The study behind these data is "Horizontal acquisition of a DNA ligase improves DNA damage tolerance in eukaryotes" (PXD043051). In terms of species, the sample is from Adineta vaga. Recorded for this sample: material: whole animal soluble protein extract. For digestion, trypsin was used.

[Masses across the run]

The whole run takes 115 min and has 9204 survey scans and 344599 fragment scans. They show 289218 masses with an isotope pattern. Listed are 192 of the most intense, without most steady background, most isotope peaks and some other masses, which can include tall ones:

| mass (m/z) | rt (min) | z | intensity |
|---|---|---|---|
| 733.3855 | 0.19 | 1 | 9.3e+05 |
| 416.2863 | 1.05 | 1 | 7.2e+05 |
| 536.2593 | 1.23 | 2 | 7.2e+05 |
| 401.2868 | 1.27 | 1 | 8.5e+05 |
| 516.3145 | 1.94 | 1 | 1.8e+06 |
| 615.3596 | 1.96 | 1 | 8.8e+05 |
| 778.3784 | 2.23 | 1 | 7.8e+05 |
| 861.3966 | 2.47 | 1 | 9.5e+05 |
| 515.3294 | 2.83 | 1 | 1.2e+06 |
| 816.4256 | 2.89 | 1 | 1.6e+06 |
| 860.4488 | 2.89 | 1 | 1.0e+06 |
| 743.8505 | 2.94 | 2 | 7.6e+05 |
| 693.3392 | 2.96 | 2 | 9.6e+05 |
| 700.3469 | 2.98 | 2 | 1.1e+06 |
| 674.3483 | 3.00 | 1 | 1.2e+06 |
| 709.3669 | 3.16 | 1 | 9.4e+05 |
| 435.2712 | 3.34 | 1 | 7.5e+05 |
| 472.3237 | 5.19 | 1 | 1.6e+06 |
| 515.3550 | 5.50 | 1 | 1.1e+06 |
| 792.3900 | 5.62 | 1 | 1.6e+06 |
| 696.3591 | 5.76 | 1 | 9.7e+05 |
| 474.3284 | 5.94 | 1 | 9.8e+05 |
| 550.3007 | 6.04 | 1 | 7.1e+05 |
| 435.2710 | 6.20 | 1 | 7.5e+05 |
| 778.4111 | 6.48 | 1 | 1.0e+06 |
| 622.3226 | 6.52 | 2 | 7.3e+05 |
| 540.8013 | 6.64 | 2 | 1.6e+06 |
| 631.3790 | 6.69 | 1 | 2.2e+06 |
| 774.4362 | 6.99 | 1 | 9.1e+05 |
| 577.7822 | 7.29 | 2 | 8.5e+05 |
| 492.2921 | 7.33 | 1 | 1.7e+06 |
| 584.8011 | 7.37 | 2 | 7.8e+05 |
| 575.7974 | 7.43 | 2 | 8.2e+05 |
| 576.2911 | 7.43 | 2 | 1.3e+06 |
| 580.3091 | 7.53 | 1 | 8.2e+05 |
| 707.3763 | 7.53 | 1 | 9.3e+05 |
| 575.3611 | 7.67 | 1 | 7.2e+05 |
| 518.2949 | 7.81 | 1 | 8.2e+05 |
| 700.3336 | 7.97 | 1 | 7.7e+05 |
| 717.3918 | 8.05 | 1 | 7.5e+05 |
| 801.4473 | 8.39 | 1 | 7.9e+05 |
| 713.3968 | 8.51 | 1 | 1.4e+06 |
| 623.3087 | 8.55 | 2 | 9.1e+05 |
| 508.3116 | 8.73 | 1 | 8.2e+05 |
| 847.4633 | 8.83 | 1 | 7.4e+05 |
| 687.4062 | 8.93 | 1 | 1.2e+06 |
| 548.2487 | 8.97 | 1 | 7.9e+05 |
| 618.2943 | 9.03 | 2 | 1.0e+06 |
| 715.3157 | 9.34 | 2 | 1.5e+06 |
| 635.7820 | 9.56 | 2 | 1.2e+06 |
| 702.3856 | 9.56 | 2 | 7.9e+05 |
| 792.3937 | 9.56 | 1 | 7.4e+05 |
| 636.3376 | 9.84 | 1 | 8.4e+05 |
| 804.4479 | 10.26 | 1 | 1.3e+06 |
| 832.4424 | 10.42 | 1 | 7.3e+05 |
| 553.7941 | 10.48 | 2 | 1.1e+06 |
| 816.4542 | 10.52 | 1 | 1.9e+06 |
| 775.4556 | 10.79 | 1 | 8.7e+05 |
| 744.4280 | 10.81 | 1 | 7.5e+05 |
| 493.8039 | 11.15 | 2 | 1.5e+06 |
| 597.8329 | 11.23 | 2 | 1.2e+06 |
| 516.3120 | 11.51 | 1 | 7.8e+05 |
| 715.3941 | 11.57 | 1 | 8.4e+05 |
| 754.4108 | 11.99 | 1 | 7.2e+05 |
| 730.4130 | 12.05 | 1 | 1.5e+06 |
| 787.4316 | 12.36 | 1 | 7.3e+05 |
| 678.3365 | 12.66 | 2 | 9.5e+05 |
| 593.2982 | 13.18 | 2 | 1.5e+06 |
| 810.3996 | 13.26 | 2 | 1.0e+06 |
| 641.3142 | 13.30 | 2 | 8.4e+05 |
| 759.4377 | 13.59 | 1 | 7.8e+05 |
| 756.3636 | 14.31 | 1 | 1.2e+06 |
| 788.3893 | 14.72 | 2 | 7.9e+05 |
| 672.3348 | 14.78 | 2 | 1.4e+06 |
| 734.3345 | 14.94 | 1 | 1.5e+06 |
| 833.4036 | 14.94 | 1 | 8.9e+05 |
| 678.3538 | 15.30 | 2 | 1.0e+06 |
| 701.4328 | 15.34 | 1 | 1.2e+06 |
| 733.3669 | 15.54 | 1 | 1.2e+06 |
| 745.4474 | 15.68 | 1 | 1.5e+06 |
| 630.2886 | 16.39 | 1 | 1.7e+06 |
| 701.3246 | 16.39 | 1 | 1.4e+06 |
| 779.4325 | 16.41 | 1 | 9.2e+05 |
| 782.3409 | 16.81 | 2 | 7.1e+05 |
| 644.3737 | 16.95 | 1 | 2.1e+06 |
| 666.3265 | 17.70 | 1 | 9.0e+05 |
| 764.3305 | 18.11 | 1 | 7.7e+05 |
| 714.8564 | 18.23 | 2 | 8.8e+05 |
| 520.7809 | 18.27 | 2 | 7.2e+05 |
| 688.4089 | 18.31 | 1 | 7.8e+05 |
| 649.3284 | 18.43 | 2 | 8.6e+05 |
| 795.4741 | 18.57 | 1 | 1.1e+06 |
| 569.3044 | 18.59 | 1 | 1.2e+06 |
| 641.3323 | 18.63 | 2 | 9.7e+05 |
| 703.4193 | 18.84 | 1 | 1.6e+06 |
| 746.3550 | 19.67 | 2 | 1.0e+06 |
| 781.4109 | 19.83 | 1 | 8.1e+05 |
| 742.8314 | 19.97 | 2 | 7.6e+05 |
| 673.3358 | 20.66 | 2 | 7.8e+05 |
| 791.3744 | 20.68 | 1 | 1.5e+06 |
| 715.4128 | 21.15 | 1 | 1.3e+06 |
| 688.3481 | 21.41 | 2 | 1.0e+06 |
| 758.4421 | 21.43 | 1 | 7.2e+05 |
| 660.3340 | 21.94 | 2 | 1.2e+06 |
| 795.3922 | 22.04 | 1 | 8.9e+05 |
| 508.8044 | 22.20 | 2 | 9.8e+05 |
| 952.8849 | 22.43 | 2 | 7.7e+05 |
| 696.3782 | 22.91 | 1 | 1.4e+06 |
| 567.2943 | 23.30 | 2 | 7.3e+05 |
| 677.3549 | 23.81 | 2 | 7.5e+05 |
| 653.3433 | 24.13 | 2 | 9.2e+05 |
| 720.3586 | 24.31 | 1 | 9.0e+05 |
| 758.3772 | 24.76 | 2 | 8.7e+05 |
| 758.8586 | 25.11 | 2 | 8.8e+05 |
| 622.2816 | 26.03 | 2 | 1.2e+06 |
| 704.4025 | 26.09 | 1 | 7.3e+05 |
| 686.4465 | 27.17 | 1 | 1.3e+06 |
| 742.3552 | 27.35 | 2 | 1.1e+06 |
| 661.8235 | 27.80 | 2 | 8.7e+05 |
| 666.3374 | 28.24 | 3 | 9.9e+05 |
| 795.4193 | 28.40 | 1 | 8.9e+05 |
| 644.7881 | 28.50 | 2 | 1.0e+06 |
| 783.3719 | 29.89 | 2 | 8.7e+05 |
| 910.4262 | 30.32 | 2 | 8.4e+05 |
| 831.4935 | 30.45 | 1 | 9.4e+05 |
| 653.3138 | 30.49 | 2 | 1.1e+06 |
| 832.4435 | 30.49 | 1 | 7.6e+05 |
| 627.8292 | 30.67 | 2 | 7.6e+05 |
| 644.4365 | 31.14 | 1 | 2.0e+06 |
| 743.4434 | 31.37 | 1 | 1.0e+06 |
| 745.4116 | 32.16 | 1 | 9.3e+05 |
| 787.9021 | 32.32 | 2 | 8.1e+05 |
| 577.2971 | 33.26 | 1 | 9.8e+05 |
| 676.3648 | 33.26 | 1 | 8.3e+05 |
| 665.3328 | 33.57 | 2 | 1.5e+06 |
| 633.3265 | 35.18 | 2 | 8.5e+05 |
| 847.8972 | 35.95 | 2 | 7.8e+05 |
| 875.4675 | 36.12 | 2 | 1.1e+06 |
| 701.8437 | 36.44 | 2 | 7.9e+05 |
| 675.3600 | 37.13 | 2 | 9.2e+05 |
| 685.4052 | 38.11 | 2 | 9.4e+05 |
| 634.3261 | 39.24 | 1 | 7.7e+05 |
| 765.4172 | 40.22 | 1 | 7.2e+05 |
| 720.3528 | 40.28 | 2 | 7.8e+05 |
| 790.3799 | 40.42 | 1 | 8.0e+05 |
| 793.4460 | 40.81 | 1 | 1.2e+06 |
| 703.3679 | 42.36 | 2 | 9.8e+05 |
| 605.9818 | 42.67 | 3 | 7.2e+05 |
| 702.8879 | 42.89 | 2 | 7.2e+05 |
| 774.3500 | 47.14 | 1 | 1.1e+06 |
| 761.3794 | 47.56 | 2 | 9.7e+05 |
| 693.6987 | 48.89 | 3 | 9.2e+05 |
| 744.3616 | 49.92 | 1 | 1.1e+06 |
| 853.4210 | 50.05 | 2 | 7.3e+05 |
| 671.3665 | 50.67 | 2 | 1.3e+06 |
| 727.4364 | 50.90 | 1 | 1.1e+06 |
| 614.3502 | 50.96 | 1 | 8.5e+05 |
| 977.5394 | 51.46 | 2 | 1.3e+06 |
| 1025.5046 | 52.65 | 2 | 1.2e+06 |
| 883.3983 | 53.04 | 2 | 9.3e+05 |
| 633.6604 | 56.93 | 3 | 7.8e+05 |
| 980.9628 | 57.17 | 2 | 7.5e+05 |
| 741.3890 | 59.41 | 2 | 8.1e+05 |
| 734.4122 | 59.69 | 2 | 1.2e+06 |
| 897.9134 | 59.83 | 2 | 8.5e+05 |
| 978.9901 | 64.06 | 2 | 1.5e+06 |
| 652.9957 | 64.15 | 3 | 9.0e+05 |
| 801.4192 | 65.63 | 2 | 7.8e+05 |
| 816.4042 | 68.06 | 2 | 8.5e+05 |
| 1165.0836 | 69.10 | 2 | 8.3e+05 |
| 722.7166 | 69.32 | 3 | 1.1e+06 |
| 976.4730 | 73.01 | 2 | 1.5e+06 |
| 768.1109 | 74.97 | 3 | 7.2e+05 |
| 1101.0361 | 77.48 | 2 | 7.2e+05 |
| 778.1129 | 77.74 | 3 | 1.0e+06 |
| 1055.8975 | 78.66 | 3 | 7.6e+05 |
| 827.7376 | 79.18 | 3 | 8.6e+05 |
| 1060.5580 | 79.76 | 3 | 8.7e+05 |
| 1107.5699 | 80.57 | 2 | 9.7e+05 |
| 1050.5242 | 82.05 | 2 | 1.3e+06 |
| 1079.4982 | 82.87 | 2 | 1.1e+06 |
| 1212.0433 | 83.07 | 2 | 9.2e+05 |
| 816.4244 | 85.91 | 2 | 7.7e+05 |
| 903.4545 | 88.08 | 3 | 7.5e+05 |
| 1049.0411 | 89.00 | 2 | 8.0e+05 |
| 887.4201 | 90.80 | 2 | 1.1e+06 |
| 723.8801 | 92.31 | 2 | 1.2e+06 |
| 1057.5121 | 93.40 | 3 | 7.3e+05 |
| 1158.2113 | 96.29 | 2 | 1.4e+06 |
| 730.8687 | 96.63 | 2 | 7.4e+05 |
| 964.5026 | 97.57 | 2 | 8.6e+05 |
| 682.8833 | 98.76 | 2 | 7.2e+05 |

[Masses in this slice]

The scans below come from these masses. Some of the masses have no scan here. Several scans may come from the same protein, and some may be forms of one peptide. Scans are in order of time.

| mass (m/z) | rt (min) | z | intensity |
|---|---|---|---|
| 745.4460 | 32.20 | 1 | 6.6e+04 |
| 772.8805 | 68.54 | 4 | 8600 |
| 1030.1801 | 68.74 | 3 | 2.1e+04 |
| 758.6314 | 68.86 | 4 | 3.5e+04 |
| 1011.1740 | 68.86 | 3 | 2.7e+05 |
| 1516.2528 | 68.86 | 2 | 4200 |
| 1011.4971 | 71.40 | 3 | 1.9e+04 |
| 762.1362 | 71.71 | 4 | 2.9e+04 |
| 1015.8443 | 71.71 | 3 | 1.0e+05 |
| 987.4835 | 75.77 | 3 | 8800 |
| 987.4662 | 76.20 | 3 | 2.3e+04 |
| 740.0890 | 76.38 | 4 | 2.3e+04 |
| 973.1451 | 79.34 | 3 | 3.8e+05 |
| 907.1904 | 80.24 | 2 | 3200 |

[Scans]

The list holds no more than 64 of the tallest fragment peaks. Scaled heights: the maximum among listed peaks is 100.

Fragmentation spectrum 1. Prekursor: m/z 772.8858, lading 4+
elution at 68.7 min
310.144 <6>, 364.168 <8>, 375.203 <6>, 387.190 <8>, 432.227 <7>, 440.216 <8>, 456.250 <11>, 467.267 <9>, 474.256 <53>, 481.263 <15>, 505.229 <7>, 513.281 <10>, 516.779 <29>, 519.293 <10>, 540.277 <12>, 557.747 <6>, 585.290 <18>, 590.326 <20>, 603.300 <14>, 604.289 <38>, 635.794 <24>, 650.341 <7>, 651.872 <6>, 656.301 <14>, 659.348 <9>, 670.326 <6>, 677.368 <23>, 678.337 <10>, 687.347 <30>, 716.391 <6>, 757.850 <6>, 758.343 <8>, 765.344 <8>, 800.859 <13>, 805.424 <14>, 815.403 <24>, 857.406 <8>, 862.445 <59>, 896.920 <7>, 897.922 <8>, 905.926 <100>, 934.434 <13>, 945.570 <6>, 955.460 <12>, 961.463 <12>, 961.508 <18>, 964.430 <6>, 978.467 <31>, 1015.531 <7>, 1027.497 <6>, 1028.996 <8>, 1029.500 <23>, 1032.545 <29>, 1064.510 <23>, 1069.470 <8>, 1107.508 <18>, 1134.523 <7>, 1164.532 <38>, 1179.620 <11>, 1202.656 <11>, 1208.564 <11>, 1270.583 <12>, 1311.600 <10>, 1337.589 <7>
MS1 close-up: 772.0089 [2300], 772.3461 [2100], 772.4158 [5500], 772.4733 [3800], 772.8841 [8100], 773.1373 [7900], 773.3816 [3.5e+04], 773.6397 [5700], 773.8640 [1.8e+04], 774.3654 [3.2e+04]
Fragment matches: 375.203 [int GVAF] | 456.250 [y4-H2O] | 474.256 [y4] | 481.263 [b9²⁺] | 505.229 [y13³⁺] | 516.779 [b10²⁺] | 519.293 [b4] | 585.290 [y5-H2O] | 590.326 [b5] | 603.300 [y5] | 604.289 [y16³⁺] | 635.794 [y11²⁺] | 659.348 [b6-H2O] | 677.368 [b6] | 678.337 [int PISGWH] | 716.391 [y6] | 800.859 [y14²⁺] | 805.424 [b7] | 857.406 [y15²⁺] | 862.445 [b8] | 896.920 [y16-H2O²⁺] | 905.926 [y16²⁺] | 955.460 [y17²⁺] | 961.463 [y8] | 961.508 [b9] | 1015.531 [b10-NH3] | 1028.996 [y18²⁺] | 1032.545 [b10] | 1064.510 [y19²⁺] | 1179.620 [b11] | 1270.583 [y11]
Suggested sequence: K(+57.02)IGYASQGVAFVPISGWHGDNMIEPTEK - 0.65; (+57.02)-KIGYASQGVAFVPISGWHGDNMIEPTEK - 0.10
From: Elongation factor 1-alpha (EDS130_LOCUS36439, A0A815LK59, Adineta ricciae), if the peptide is right

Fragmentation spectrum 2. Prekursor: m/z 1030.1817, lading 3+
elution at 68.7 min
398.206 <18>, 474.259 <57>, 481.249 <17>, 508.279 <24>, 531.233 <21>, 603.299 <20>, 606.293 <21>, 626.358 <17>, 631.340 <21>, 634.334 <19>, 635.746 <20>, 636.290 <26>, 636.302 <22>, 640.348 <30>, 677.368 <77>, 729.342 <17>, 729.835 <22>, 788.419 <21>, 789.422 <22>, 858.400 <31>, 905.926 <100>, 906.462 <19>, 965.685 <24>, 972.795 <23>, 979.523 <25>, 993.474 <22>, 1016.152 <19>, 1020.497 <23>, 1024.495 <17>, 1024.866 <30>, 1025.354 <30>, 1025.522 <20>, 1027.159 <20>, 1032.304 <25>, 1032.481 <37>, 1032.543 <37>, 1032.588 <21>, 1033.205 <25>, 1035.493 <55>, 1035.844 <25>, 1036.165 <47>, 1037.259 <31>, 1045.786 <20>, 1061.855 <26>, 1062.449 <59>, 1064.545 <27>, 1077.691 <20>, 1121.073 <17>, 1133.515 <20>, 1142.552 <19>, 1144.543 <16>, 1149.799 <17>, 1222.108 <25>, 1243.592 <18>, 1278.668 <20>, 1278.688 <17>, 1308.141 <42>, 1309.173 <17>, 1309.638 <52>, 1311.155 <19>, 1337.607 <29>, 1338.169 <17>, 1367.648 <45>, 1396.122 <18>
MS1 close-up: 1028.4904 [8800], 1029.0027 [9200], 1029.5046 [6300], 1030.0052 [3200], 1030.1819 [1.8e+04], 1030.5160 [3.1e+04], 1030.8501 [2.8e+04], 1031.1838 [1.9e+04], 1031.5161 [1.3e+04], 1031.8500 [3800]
Fragment matches: 474.259 [y4] | 603.299 [y5] | 631.340 [b12-NH3²⁺] | 677.368 [b6] | 788.419 [b15²⁺] | 905.926 [y16²⁺] | 1020.497 [y18-NH3²⁺] | 1024.495 [p-NH3³⁺] | 1032.543 [b10] | 1064.545 [b20²⁺] | 1133.515 [y10] | 1142.552 [y21²⁺] | 1278.688 [b12] | 1308.141 [b24²⁺]
Suggested sequence: K(+57.02)IGYASQGVAFVPISGWHGDNMIEPTEK - 0.35
From: Elongation factor 1-alpha (EDS130_LOCUS36439, A0A815LK59, Adineta ricciae), if the peptide is right

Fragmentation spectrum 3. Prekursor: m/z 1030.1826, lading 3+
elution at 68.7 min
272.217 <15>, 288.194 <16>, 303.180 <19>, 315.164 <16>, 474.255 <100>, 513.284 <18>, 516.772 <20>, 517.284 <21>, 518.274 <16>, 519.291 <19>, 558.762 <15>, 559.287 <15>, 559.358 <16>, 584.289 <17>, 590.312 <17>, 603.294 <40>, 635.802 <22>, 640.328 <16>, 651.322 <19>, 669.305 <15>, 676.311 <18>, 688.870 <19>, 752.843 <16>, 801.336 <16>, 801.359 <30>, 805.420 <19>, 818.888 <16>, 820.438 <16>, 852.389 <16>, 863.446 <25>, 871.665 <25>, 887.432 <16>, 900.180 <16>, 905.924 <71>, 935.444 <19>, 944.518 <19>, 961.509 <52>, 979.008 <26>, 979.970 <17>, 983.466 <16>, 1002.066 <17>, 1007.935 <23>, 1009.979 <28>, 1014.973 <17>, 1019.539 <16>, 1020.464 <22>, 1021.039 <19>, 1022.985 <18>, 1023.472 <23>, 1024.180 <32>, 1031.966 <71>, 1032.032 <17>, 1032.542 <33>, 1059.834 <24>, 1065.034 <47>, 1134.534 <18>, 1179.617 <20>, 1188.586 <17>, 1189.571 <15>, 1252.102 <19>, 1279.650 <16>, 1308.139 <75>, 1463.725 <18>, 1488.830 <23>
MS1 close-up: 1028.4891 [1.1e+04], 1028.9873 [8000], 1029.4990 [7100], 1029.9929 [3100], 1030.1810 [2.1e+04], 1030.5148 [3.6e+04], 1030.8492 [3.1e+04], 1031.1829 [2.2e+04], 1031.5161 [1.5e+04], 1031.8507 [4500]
Fragment matches: 474.255 [y4] | 516.772 [b10²⁺] | 519.291 [b4] | 590.312 [b11²⁺] | 603.294 [y5] | 805.420 [b7] | 905.924 [y16²⁺] | 961.509 [b9] | 1020.464 [y18-NH3²⁺] | 1024.180 [p-H2O³⁺] | 1032.542 [b10] | 1179.617 [b11] | 1308.139 [b24²⁺] | 1488.830 [b14]
Suggested sequence: K(+57.02)IGYASQGVAFVPISGWHGDNMIEPTEK - 0.40
From: Elongation factor 1-alpha (EDS130_LOCUS36439, A0A815LK59, Adineta ricciae), if the peptide is right

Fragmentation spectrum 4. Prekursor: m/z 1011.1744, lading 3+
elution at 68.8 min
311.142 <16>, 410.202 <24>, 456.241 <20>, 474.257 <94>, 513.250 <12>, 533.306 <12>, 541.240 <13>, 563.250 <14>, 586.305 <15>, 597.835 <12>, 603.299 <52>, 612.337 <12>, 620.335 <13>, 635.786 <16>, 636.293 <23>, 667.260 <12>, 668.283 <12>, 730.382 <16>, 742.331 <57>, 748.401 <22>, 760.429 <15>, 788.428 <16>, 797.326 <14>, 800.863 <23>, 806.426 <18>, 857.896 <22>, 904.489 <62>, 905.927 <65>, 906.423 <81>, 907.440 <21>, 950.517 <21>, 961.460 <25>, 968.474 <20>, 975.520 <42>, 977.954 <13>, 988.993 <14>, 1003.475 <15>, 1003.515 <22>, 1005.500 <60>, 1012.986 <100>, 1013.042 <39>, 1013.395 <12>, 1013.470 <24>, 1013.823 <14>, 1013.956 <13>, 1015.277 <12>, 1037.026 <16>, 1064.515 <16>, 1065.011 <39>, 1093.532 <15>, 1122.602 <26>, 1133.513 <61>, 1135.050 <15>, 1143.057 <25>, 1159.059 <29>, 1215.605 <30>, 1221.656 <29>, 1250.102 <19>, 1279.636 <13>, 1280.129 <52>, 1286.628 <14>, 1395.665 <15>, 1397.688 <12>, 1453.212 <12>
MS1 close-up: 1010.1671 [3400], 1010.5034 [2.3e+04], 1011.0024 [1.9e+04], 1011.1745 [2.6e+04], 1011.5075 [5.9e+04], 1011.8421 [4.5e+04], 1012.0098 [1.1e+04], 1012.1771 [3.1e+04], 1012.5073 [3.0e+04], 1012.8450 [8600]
Fragment matches: 456.241 [y4-H2O] | 474.257 [y4] | 533.306 [b5] | 603.299 [y5] | 620.335 [b6] | 635.786 [y11²⁺] | 636.293 [y11²⁺ isotope] | 730.382 [b7-H2O] | 748.401 [b7] | 788.428 [b16²⁺] | 800.863 [y14²⁺] | 904.489 [b9] | 905.927 [y16²⁺] | 906.423 [y16²⁺ isotope] | 961.460 [y8] | 968.474 [y27³⁺] | 975.520 [b10] | 1005.500 [p-NH3³⁺] | 1064.515 [y19²⁺] | 1065.011 [y19²⁺ isotope] | 1122.602 [b11] | 1133.513 [y10] | 1221.656 [b12] | 1250.102 [y23²⁺] | 1279.636 [b24²⁺] | 1395.665 [y26²⁺]
Suggested sequence: KIGYASQGVAFVPISGWHGDNMIEPTEK - 0.99
From: Elongation factor 1-alpha (EDS130_LOCUS36439, A0A815LK59, Adineta ricciae)

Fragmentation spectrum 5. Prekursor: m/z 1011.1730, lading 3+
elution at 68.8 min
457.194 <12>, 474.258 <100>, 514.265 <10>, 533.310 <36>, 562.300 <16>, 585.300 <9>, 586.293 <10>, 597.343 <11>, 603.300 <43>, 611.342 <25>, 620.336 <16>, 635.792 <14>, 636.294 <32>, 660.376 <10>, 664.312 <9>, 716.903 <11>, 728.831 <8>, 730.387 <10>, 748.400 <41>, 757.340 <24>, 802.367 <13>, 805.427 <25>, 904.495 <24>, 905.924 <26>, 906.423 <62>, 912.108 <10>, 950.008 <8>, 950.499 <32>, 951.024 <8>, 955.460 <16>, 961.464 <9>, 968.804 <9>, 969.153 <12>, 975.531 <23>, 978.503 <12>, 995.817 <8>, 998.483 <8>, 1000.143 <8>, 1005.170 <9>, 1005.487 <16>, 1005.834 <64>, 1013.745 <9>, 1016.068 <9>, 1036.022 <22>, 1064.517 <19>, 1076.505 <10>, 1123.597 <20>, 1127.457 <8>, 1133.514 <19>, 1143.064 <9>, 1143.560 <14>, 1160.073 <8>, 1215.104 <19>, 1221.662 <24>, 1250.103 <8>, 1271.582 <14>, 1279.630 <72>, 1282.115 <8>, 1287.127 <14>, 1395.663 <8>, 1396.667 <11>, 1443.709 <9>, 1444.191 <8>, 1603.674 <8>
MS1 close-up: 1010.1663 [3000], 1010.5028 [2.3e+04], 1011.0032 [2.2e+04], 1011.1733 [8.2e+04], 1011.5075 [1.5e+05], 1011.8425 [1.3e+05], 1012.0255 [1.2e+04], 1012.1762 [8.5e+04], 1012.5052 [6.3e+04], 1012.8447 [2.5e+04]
The same precursor as scan 4 and at about the same time. Shared peaks include scan 4's y5, y8, y10, y11²⁺, y16²⁺, y19²⁺, y23²⁺ and y26²⁺.
Fragment matches: 457.194 [int EPTE] | 474.258 [y4] | 533.310 [b5] | 603.300 [y5] | 611.342 [b12²⁺] | 620.336 [b6] | 635.792 [y11²⁺] | 728.831 [y12²⁺] | 730.387 [b7-H2O] | 748.400 [b7] | 757.340 [y13²⁺] | 805.427 [b8] | 904.495 [b9] | 905.924 [y16²⁺] | 950.008 [b18²⁺] | 955.460 [y17²⁺] | 961.464 [y8] | 975.531 [b10] | 978.503 [b19²⁺] | 1005.170 [p-H2O³⁺] | 1005.487 [p-NH3³⁺] | 1036.022 [b20²⁺] | 1064.517 [y19²⁺] | 1076.505 [y9] | 1133.514 [y10] | 1215.104 [b23²⁺] | 1221.662 [b12] | 1250.103 [y23²⁺] | 1279.630 [b24²⁺] | 1395.663 [y26²⁺] | 1443.709 [y27-NH3²⁺]
Suggested sequence: KIGYASQGVAFVPISGWHGDNMIEPTEK - 0.99
From: Elongation factor 1-alpha (EDS130_LOCUS36439, A0A815LK59, Adineta ricciae)

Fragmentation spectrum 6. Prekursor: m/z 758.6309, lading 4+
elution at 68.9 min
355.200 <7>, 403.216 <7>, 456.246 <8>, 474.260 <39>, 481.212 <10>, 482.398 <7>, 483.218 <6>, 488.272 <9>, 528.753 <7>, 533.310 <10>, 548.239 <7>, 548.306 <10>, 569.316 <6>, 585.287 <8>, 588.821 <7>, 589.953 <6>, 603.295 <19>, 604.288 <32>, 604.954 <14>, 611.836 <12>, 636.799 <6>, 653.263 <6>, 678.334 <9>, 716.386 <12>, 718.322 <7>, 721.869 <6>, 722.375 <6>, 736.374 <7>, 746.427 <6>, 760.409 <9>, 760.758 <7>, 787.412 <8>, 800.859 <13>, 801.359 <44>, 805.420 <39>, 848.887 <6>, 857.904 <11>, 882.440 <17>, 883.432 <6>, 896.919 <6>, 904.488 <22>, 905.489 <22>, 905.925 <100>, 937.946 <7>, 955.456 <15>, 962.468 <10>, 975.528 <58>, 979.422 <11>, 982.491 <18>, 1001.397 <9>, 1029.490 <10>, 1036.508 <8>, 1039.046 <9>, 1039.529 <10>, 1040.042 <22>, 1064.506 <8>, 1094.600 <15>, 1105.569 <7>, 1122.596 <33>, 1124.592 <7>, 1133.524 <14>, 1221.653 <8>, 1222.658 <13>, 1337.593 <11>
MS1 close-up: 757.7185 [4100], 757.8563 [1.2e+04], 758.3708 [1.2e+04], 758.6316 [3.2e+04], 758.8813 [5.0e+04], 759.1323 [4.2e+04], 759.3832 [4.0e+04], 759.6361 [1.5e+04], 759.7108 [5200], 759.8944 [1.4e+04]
Same neutral mass as scan 5, in a different charge state and at about the same time. Shared peaks include that scan's b10, b12, y4, y5, y10, y16²⁺, y17²⁺ and y19²⁺.
Fragment matches: 355.200 [int PISG] | 403.216 [b8²⁺] | 456.246 [y4-H2O] | 474.260 [y4] | 488.272 [b10²⁺] | 533.310 [b5] | 585.287 [y5-H2O] | 603.295 [y5] | 604.288 [y16³⁺] | 678.334 [int PISGWH] | 716.386 [y6] | 787.412 [b8-H2O] | 800.859 [y14²⁺] | 805.420 [b8] | 848.887 [y15-NH3²⁺] | 896.919 [y16-H2O²⁺] | 904.488 [b9] | 905.489 [b9 isotope] | 905.925 [y16²⁺] | 955.456 [y17²⁺] | 962.468 [b27³⁺] | 975.528 [b10] | 1064.506 [y19²⁺] | 1094.600 [a11] | 1105.569 [b11-NH3] | 1122.596 [b11] | 1133.524 [y10] | 1221.653 [b12] | 1222.658 [b12 isotope]
Suggested sequence: KIGYASQGVAFVPISGWHGDNMIEPTEK - 0.90
From: Elongation factor 1-alpha (EDS130_LOCUS36439, A0A815LK59, Adineta ricciae)

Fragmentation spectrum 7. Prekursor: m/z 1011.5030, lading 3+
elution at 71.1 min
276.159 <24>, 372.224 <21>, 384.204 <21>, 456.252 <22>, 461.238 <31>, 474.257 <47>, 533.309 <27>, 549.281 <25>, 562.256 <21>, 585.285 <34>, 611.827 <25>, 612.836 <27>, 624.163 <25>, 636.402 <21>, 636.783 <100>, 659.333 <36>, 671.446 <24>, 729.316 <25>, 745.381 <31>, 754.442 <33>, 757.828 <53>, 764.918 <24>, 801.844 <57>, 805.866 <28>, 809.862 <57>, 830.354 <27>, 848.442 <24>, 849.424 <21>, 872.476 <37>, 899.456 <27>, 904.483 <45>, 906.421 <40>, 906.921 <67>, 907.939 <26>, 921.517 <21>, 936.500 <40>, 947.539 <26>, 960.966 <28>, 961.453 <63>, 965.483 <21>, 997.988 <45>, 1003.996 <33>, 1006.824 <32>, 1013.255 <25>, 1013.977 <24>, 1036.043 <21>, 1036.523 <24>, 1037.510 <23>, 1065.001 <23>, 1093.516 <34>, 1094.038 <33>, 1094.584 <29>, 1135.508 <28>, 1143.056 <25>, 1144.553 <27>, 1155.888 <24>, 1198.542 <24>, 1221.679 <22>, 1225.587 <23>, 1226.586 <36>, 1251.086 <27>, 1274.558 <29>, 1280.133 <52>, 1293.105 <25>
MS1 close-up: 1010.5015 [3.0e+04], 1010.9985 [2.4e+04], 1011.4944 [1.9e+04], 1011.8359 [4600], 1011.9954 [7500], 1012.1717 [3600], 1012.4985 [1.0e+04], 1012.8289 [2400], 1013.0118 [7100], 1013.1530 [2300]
Fragment matches: no ion series assigned
Suggested sequence: no confident match

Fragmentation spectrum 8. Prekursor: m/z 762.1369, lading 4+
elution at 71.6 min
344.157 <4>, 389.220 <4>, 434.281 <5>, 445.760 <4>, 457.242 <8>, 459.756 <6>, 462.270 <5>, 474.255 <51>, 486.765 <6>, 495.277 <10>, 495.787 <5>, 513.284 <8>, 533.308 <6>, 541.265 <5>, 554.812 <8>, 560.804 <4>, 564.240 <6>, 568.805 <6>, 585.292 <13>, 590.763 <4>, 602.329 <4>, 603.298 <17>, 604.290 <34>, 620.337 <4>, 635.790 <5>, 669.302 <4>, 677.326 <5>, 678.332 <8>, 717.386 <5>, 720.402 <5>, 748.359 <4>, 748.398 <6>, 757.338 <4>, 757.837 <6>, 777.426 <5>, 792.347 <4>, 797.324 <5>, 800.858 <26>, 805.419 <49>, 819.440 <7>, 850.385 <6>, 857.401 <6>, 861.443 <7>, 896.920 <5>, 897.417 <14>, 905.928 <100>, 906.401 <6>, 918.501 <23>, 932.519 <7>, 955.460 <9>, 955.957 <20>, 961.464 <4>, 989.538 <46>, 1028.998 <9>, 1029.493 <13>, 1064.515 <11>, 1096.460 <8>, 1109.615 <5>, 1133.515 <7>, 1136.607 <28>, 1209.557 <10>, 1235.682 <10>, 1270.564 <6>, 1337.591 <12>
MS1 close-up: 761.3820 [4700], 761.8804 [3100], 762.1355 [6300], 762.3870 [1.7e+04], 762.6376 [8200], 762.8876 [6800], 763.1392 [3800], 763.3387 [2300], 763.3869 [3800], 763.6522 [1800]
Fragment matches: no ion series assigned
Suggested sequence: none found

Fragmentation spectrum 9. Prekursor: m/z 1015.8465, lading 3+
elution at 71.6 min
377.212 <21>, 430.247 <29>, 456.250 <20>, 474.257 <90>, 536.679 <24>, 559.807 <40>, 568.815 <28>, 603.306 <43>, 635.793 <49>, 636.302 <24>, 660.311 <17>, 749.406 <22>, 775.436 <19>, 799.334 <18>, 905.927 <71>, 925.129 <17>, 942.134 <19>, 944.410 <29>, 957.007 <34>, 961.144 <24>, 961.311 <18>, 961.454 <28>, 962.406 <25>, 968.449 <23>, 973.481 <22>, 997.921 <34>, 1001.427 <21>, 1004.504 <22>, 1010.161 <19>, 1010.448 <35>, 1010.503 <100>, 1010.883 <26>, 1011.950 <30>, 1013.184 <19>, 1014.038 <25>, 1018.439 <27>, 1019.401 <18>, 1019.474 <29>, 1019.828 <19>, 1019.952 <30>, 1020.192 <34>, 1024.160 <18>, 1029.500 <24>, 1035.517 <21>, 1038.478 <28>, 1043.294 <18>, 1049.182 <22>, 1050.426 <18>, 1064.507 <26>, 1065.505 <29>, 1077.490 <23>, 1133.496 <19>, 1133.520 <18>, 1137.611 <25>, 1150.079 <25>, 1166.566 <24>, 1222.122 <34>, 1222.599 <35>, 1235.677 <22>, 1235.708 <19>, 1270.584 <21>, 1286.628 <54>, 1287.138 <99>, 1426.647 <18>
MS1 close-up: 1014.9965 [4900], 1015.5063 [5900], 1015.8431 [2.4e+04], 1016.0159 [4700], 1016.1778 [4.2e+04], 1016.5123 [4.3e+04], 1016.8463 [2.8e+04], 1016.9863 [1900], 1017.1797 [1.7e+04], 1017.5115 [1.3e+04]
Fragment matches: 456.250 [y4-H2O] | 474.257 [y4] | 559.807 [b11-H2O²⁺] | 568.815 [b11²⁺] | 603.306 [y5] | 635.793 [y11²⁺] | 905.927 [y16²⁺] | 957.007 [b18²⁺] | 961.454 [y8] | 1010.161 [p-NH3³⁺] | 1064.507 [y19²⁺] | 1133.520 [y10] | 1222.122 [b23²⁺] | 1235.677 [b12] | 1270.584 [y11] | 1286.628 [b24²⁺] | 1287.138 [b24²⁺ isotope]
Suggested sequence: K(+14.02)IGYASQGVAFVPISGWHGDNMIEPTEK - 0.35
From: Elongation factor 1-alpha (EDS130_LOCUS36439, A0A815LK59, Adineta ricciae), if the peptide is right

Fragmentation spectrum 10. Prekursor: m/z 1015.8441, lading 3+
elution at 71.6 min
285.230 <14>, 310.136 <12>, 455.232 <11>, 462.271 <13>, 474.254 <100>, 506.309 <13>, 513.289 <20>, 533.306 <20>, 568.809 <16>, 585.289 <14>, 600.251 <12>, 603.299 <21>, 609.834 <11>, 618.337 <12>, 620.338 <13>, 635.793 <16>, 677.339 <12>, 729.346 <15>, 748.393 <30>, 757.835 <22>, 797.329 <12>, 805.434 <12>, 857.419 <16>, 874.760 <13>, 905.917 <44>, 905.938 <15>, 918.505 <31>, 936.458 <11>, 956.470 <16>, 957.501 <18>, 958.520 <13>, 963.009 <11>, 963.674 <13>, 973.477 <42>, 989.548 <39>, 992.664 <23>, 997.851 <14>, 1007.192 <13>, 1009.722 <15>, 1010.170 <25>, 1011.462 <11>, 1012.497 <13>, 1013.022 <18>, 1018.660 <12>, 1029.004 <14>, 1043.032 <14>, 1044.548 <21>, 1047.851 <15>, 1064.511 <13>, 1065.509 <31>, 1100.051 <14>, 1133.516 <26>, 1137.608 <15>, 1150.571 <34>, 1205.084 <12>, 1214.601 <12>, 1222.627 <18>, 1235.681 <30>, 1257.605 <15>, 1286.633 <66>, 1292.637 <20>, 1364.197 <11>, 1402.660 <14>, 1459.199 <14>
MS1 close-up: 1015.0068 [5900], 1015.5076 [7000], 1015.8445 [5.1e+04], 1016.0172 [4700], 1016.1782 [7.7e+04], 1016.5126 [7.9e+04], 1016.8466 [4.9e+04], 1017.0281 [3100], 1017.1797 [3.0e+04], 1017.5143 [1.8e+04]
Fragment matches: no ion series assigned
Suggested sequence: unknown

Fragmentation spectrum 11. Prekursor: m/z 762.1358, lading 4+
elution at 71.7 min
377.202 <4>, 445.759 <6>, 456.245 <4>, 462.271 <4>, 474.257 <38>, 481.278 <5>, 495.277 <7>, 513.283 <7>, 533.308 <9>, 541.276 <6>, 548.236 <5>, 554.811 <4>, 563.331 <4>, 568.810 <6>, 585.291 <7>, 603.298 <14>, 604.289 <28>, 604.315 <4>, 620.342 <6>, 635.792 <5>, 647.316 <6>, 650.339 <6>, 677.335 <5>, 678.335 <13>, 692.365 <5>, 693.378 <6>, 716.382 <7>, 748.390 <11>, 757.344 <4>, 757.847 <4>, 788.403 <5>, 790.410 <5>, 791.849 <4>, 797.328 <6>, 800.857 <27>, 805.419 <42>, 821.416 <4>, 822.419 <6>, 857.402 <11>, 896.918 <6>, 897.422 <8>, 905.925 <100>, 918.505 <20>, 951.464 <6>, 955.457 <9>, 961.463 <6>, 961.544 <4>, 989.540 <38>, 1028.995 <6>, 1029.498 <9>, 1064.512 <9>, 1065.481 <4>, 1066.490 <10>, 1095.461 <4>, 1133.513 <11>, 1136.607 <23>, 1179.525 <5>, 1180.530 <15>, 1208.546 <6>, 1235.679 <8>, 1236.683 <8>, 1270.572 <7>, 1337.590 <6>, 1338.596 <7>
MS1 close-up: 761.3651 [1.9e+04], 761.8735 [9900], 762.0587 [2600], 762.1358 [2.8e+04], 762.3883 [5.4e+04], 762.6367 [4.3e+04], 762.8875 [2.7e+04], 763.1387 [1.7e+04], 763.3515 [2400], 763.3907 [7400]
Fragment matches: no ion series assigned
Suggested sequence: not identified

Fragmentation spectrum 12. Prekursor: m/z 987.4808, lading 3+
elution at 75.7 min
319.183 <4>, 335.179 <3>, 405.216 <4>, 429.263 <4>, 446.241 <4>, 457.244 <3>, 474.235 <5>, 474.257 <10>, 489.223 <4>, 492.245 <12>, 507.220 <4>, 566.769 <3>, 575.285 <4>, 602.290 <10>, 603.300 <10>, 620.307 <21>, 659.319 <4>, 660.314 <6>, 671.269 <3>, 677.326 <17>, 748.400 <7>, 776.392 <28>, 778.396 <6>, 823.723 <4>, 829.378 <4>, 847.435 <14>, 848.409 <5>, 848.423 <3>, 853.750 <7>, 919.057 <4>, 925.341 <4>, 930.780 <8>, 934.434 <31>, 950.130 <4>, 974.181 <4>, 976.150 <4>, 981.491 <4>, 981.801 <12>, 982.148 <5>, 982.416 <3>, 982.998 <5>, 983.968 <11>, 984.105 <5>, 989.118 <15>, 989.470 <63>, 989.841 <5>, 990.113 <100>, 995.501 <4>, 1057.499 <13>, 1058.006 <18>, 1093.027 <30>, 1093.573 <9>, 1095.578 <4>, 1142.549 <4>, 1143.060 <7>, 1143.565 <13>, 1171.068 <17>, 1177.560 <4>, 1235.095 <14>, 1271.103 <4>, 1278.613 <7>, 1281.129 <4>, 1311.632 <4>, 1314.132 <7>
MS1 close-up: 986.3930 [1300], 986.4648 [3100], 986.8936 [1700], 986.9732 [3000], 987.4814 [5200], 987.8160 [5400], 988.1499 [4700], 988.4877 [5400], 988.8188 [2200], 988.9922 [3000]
Fragment matches: 405.216 [b4] | 474.235 [b5-H2O] | 474.257 [y4] | 492.245 [b5] | 602.290 [b6-H2O] | 603.300 [y5] | 620.307 [b6] | 659.319 [b7-H2O] | 677.326 [b7] | 748.400 [a8] | 776.392 [b8] | 829.378 [y14²⁺] | 847.435 [b9] | 930.780 [y25³⁺] | 934.434 [y16²⁺] | 981.491 [p-H2O³⁺] | 981.801 [p-NH3³⁺] | 983.968 [y17²⁺] | 1057.499 [b20²⁺] | 1058.006 [b20²⁺ isotope] | 1093.027 [y19²⁺] | 1093.573 [b11] | 1142.549 [y20²⁺] | 1143.060 [y20²⁺ isotope] | 1143.565 [y20²⁺ 2nd isotope] | 1171.068 [y21²⁺] | 1235.095 [y22²⁺] | 1278.613 [y23²⁺] | 1314.132 [y24²⁺]
Suggested sequence: IGYASQGVAFVPISGWH(+57.02)GDNMIEPTEK - 0.30; IGYASQGVAFVPISGWHGDNM(+57.02)IEPTEK - 0.25; IGYASQGVAFVPISGWHGD(+57.02)NMIEPTEK - 0.05; IGYASQGVAFVPISGWHGDNMIE(+57.02)PTEK - 0.05
From: Elongation factor 1-alpha (EDS130_LOCUS36439, A0A815LK59, Adineta ricciae), if the peptide is right

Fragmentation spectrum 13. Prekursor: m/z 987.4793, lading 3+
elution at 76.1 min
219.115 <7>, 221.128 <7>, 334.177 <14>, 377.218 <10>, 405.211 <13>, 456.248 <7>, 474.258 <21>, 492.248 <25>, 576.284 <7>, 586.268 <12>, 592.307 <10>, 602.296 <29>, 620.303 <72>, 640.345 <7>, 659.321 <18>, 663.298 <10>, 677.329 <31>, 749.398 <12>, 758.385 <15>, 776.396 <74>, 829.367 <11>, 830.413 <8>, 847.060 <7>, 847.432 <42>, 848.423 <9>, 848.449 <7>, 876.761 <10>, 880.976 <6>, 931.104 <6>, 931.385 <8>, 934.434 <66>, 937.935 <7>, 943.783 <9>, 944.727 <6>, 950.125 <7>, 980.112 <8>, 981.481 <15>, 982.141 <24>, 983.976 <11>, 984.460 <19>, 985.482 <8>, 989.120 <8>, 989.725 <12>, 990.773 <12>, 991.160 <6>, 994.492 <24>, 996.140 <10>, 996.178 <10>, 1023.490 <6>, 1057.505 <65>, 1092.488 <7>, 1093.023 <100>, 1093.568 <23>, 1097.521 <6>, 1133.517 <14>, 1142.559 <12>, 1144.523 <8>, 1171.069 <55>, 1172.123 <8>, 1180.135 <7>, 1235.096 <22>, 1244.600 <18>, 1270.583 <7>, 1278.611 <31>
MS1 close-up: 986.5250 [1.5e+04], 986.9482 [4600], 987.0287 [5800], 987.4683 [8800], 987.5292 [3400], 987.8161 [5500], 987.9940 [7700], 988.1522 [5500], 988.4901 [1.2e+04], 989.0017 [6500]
Fragment matches: 219.115 [int AF] | 334.177 [b3] | 377.218 [a4] | 405.211 [b4] | 456.248 [y4-H2O] | 474.258 [y4] | 492.248 [b5] | 586.268 [y5-NH3] | 592.307 [a6] | 602.296 [b6-H2O] | 620.303 [b6] | 659.321 [b7-H2O] | 677.329 [b7] | 758.385 [b8-H2O] | 776.396 [b8] | 829.367 [y14²⁺] | 830.413 [b9-NH3] | 847.432 [b9] | 934.434 [y16²⁺] | 981.481 [p-H2O³⁺] | 983.976 [y17²⁺] | 994.492 [b10] | 1057.505 [b20²⁺] | 1093.023 [y19²⁺] | 1093.568 [b11] | 1133.517 [y10] | 1142.559 [y20²⁺] | 1171.069 [y21²⁺] | 1235.096 [y22²⁺] | 1278.611 [y23²⁺]
Suggested sequence: IGYASQGVAFVPISGWH(+57.02)GDNMIEPTEK - 0.40; IGYASQGVAFVPISGWHGDNM(+57.02)IEPTEK - 0.05
From: Elongation factor 1-alpha (EDS130_LOCUS36439, A0A815LK59, Adineta ricciae), if the peptide is right

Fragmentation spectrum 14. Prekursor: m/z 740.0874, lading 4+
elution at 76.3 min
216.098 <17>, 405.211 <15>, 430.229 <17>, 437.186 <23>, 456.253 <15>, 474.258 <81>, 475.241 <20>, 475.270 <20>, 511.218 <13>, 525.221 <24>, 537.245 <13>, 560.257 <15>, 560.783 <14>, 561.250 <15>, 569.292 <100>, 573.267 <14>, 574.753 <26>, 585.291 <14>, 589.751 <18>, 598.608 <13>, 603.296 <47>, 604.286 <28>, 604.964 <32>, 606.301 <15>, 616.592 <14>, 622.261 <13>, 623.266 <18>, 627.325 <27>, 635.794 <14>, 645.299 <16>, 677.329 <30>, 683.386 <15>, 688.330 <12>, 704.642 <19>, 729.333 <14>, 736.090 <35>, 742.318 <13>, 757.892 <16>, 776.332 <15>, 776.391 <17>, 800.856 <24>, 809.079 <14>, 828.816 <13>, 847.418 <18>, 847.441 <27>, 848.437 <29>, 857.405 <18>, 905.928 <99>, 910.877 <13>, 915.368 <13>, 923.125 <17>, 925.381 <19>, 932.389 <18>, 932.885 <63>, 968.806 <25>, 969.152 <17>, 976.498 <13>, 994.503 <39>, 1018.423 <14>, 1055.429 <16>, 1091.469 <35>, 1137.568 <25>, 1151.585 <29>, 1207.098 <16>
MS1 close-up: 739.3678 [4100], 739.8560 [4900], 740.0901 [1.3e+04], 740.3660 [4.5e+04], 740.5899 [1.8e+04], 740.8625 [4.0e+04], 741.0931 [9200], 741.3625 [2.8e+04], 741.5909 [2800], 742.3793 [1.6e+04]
Fragment matches: 405.211 [b4] | 456.253 [y4-H2O] | 474.258 [y4] | 622.261 [y16³⁺] | 677.329 [b7] | 776.391 [b8] | 847.441 [b9] | 932.885 [y16²⁺] | 976.498 [b10-H2O] | 994.503 [b10] | 1091.469 [y19²⁺]
Suggested sequence: IGYASQGVAFVPISGWHGDNM(+15.99)IEPTEK + a calcium ion in place of two protons (+37.947 Da) (site open) - 0.30
From: Elongation factor 1-alpha (EDS130_LOCUS36439, A0A815LK59, Adineta ricciae), if the peptide is right

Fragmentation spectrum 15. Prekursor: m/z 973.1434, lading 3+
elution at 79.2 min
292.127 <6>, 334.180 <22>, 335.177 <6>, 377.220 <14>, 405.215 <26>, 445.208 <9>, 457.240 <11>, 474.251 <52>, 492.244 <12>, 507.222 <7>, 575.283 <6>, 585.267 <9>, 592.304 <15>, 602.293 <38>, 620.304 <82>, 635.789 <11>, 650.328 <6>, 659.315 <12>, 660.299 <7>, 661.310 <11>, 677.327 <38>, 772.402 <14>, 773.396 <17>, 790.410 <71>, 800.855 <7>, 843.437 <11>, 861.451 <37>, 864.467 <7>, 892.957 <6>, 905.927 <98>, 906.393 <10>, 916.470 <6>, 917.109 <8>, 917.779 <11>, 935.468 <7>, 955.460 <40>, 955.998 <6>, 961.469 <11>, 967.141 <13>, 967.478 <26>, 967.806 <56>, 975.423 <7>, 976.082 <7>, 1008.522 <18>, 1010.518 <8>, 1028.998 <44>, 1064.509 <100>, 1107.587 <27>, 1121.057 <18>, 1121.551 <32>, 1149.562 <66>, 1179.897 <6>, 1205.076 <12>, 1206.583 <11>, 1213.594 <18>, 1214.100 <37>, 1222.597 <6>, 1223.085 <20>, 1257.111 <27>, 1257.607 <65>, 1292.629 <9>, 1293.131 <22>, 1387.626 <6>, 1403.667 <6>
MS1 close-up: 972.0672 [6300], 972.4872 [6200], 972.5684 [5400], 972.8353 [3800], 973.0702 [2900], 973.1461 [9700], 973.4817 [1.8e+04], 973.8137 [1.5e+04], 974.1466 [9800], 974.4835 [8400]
Fragment matches: no ion series assigned
Suggested sequence: no reliable match

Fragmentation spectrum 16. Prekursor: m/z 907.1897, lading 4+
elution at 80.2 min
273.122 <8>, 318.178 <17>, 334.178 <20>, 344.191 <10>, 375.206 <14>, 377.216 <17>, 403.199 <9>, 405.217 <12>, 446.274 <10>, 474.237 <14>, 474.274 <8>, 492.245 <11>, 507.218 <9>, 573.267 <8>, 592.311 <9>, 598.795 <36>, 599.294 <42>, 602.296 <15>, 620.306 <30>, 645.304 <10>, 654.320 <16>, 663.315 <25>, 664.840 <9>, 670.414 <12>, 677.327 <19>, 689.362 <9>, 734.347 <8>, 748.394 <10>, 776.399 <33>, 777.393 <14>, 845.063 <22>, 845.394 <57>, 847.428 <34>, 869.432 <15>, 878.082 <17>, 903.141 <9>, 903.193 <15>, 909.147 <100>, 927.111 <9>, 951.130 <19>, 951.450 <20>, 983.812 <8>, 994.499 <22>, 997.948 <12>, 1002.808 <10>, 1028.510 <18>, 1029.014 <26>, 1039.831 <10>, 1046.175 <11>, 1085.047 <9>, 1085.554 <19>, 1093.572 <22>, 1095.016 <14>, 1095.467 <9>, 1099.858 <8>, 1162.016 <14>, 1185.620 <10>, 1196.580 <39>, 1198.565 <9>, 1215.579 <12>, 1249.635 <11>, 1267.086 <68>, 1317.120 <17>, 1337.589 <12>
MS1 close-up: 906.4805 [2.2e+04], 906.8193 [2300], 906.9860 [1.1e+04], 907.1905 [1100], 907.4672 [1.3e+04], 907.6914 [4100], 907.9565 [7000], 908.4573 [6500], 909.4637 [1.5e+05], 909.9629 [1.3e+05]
Fragment matches: no ion series assigned
Suggested sequence: no reliable match

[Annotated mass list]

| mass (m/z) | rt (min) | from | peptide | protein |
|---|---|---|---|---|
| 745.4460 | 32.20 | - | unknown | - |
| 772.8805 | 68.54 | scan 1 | K(+57.02)IGYASQGVAFVPISGWHGDNMIEPTEK (uncertain) | Elongation factor 1-alpha (A0A815LK59), if the peptide is right |
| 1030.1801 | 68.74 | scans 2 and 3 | K(+57.02)IGYASQGVAFVPISGWHGDNMIEPTEK (only a guess) | Elongation factor 1-alpha (A0A815LK59), if the peptide is right |
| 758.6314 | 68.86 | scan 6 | KIGYASQGVAFVPISGWHGDNMIEPTEK | Elongation factor 1-alpha (A0A815LK59) |
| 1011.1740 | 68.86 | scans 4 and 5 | KIGYASQGVAFVPISGWHGDNMIEPTEK | Elongation factor 1-alpha (A0A815LK59) |
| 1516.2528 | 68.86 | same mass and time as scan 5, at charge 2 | KIGYASQGVAFVPISGWHGDNMIEPTEK | Elongation factor 1-alpha (A0A815LK59) |
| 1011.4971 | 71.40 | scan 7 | unknown | - |
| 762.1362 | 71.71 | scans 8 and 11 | unknown | - |
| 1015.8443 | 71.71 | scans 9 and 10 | K(+14.02)IGYASQGVAFVPISGWHGDNMIEPTEK (only a guess) | Elongation factor 1-alpha (A0A815LK59), if the peptide is right |
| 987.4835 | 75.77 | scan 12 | IGYASQGVAFVPISGWH(+57.02)GDNMIEPTEK (only a guess) | Elongation factor 1-alpha (A0A815LK59), if the peptide is right |
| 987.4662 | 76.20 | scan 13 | IGYASQGVAFVPISGWH(+57.02)GDNMIEPTEK (only a guess) | Elongation factor 1-alpha (A0A815LK59), if the peptide is right |
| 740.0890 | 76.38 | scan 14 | IGYASQGVAFVPISGWHGDNM(+15.99)IEPTEK + a calcium ion in place of two protons (+37.947 Da) (site open) (only a guess) | Elongation factor 1-alpha (A0A815LK59), if the peptide is right |
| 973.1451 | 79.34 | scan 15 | unknown | - |
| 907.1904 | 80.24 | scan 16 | unknown | - |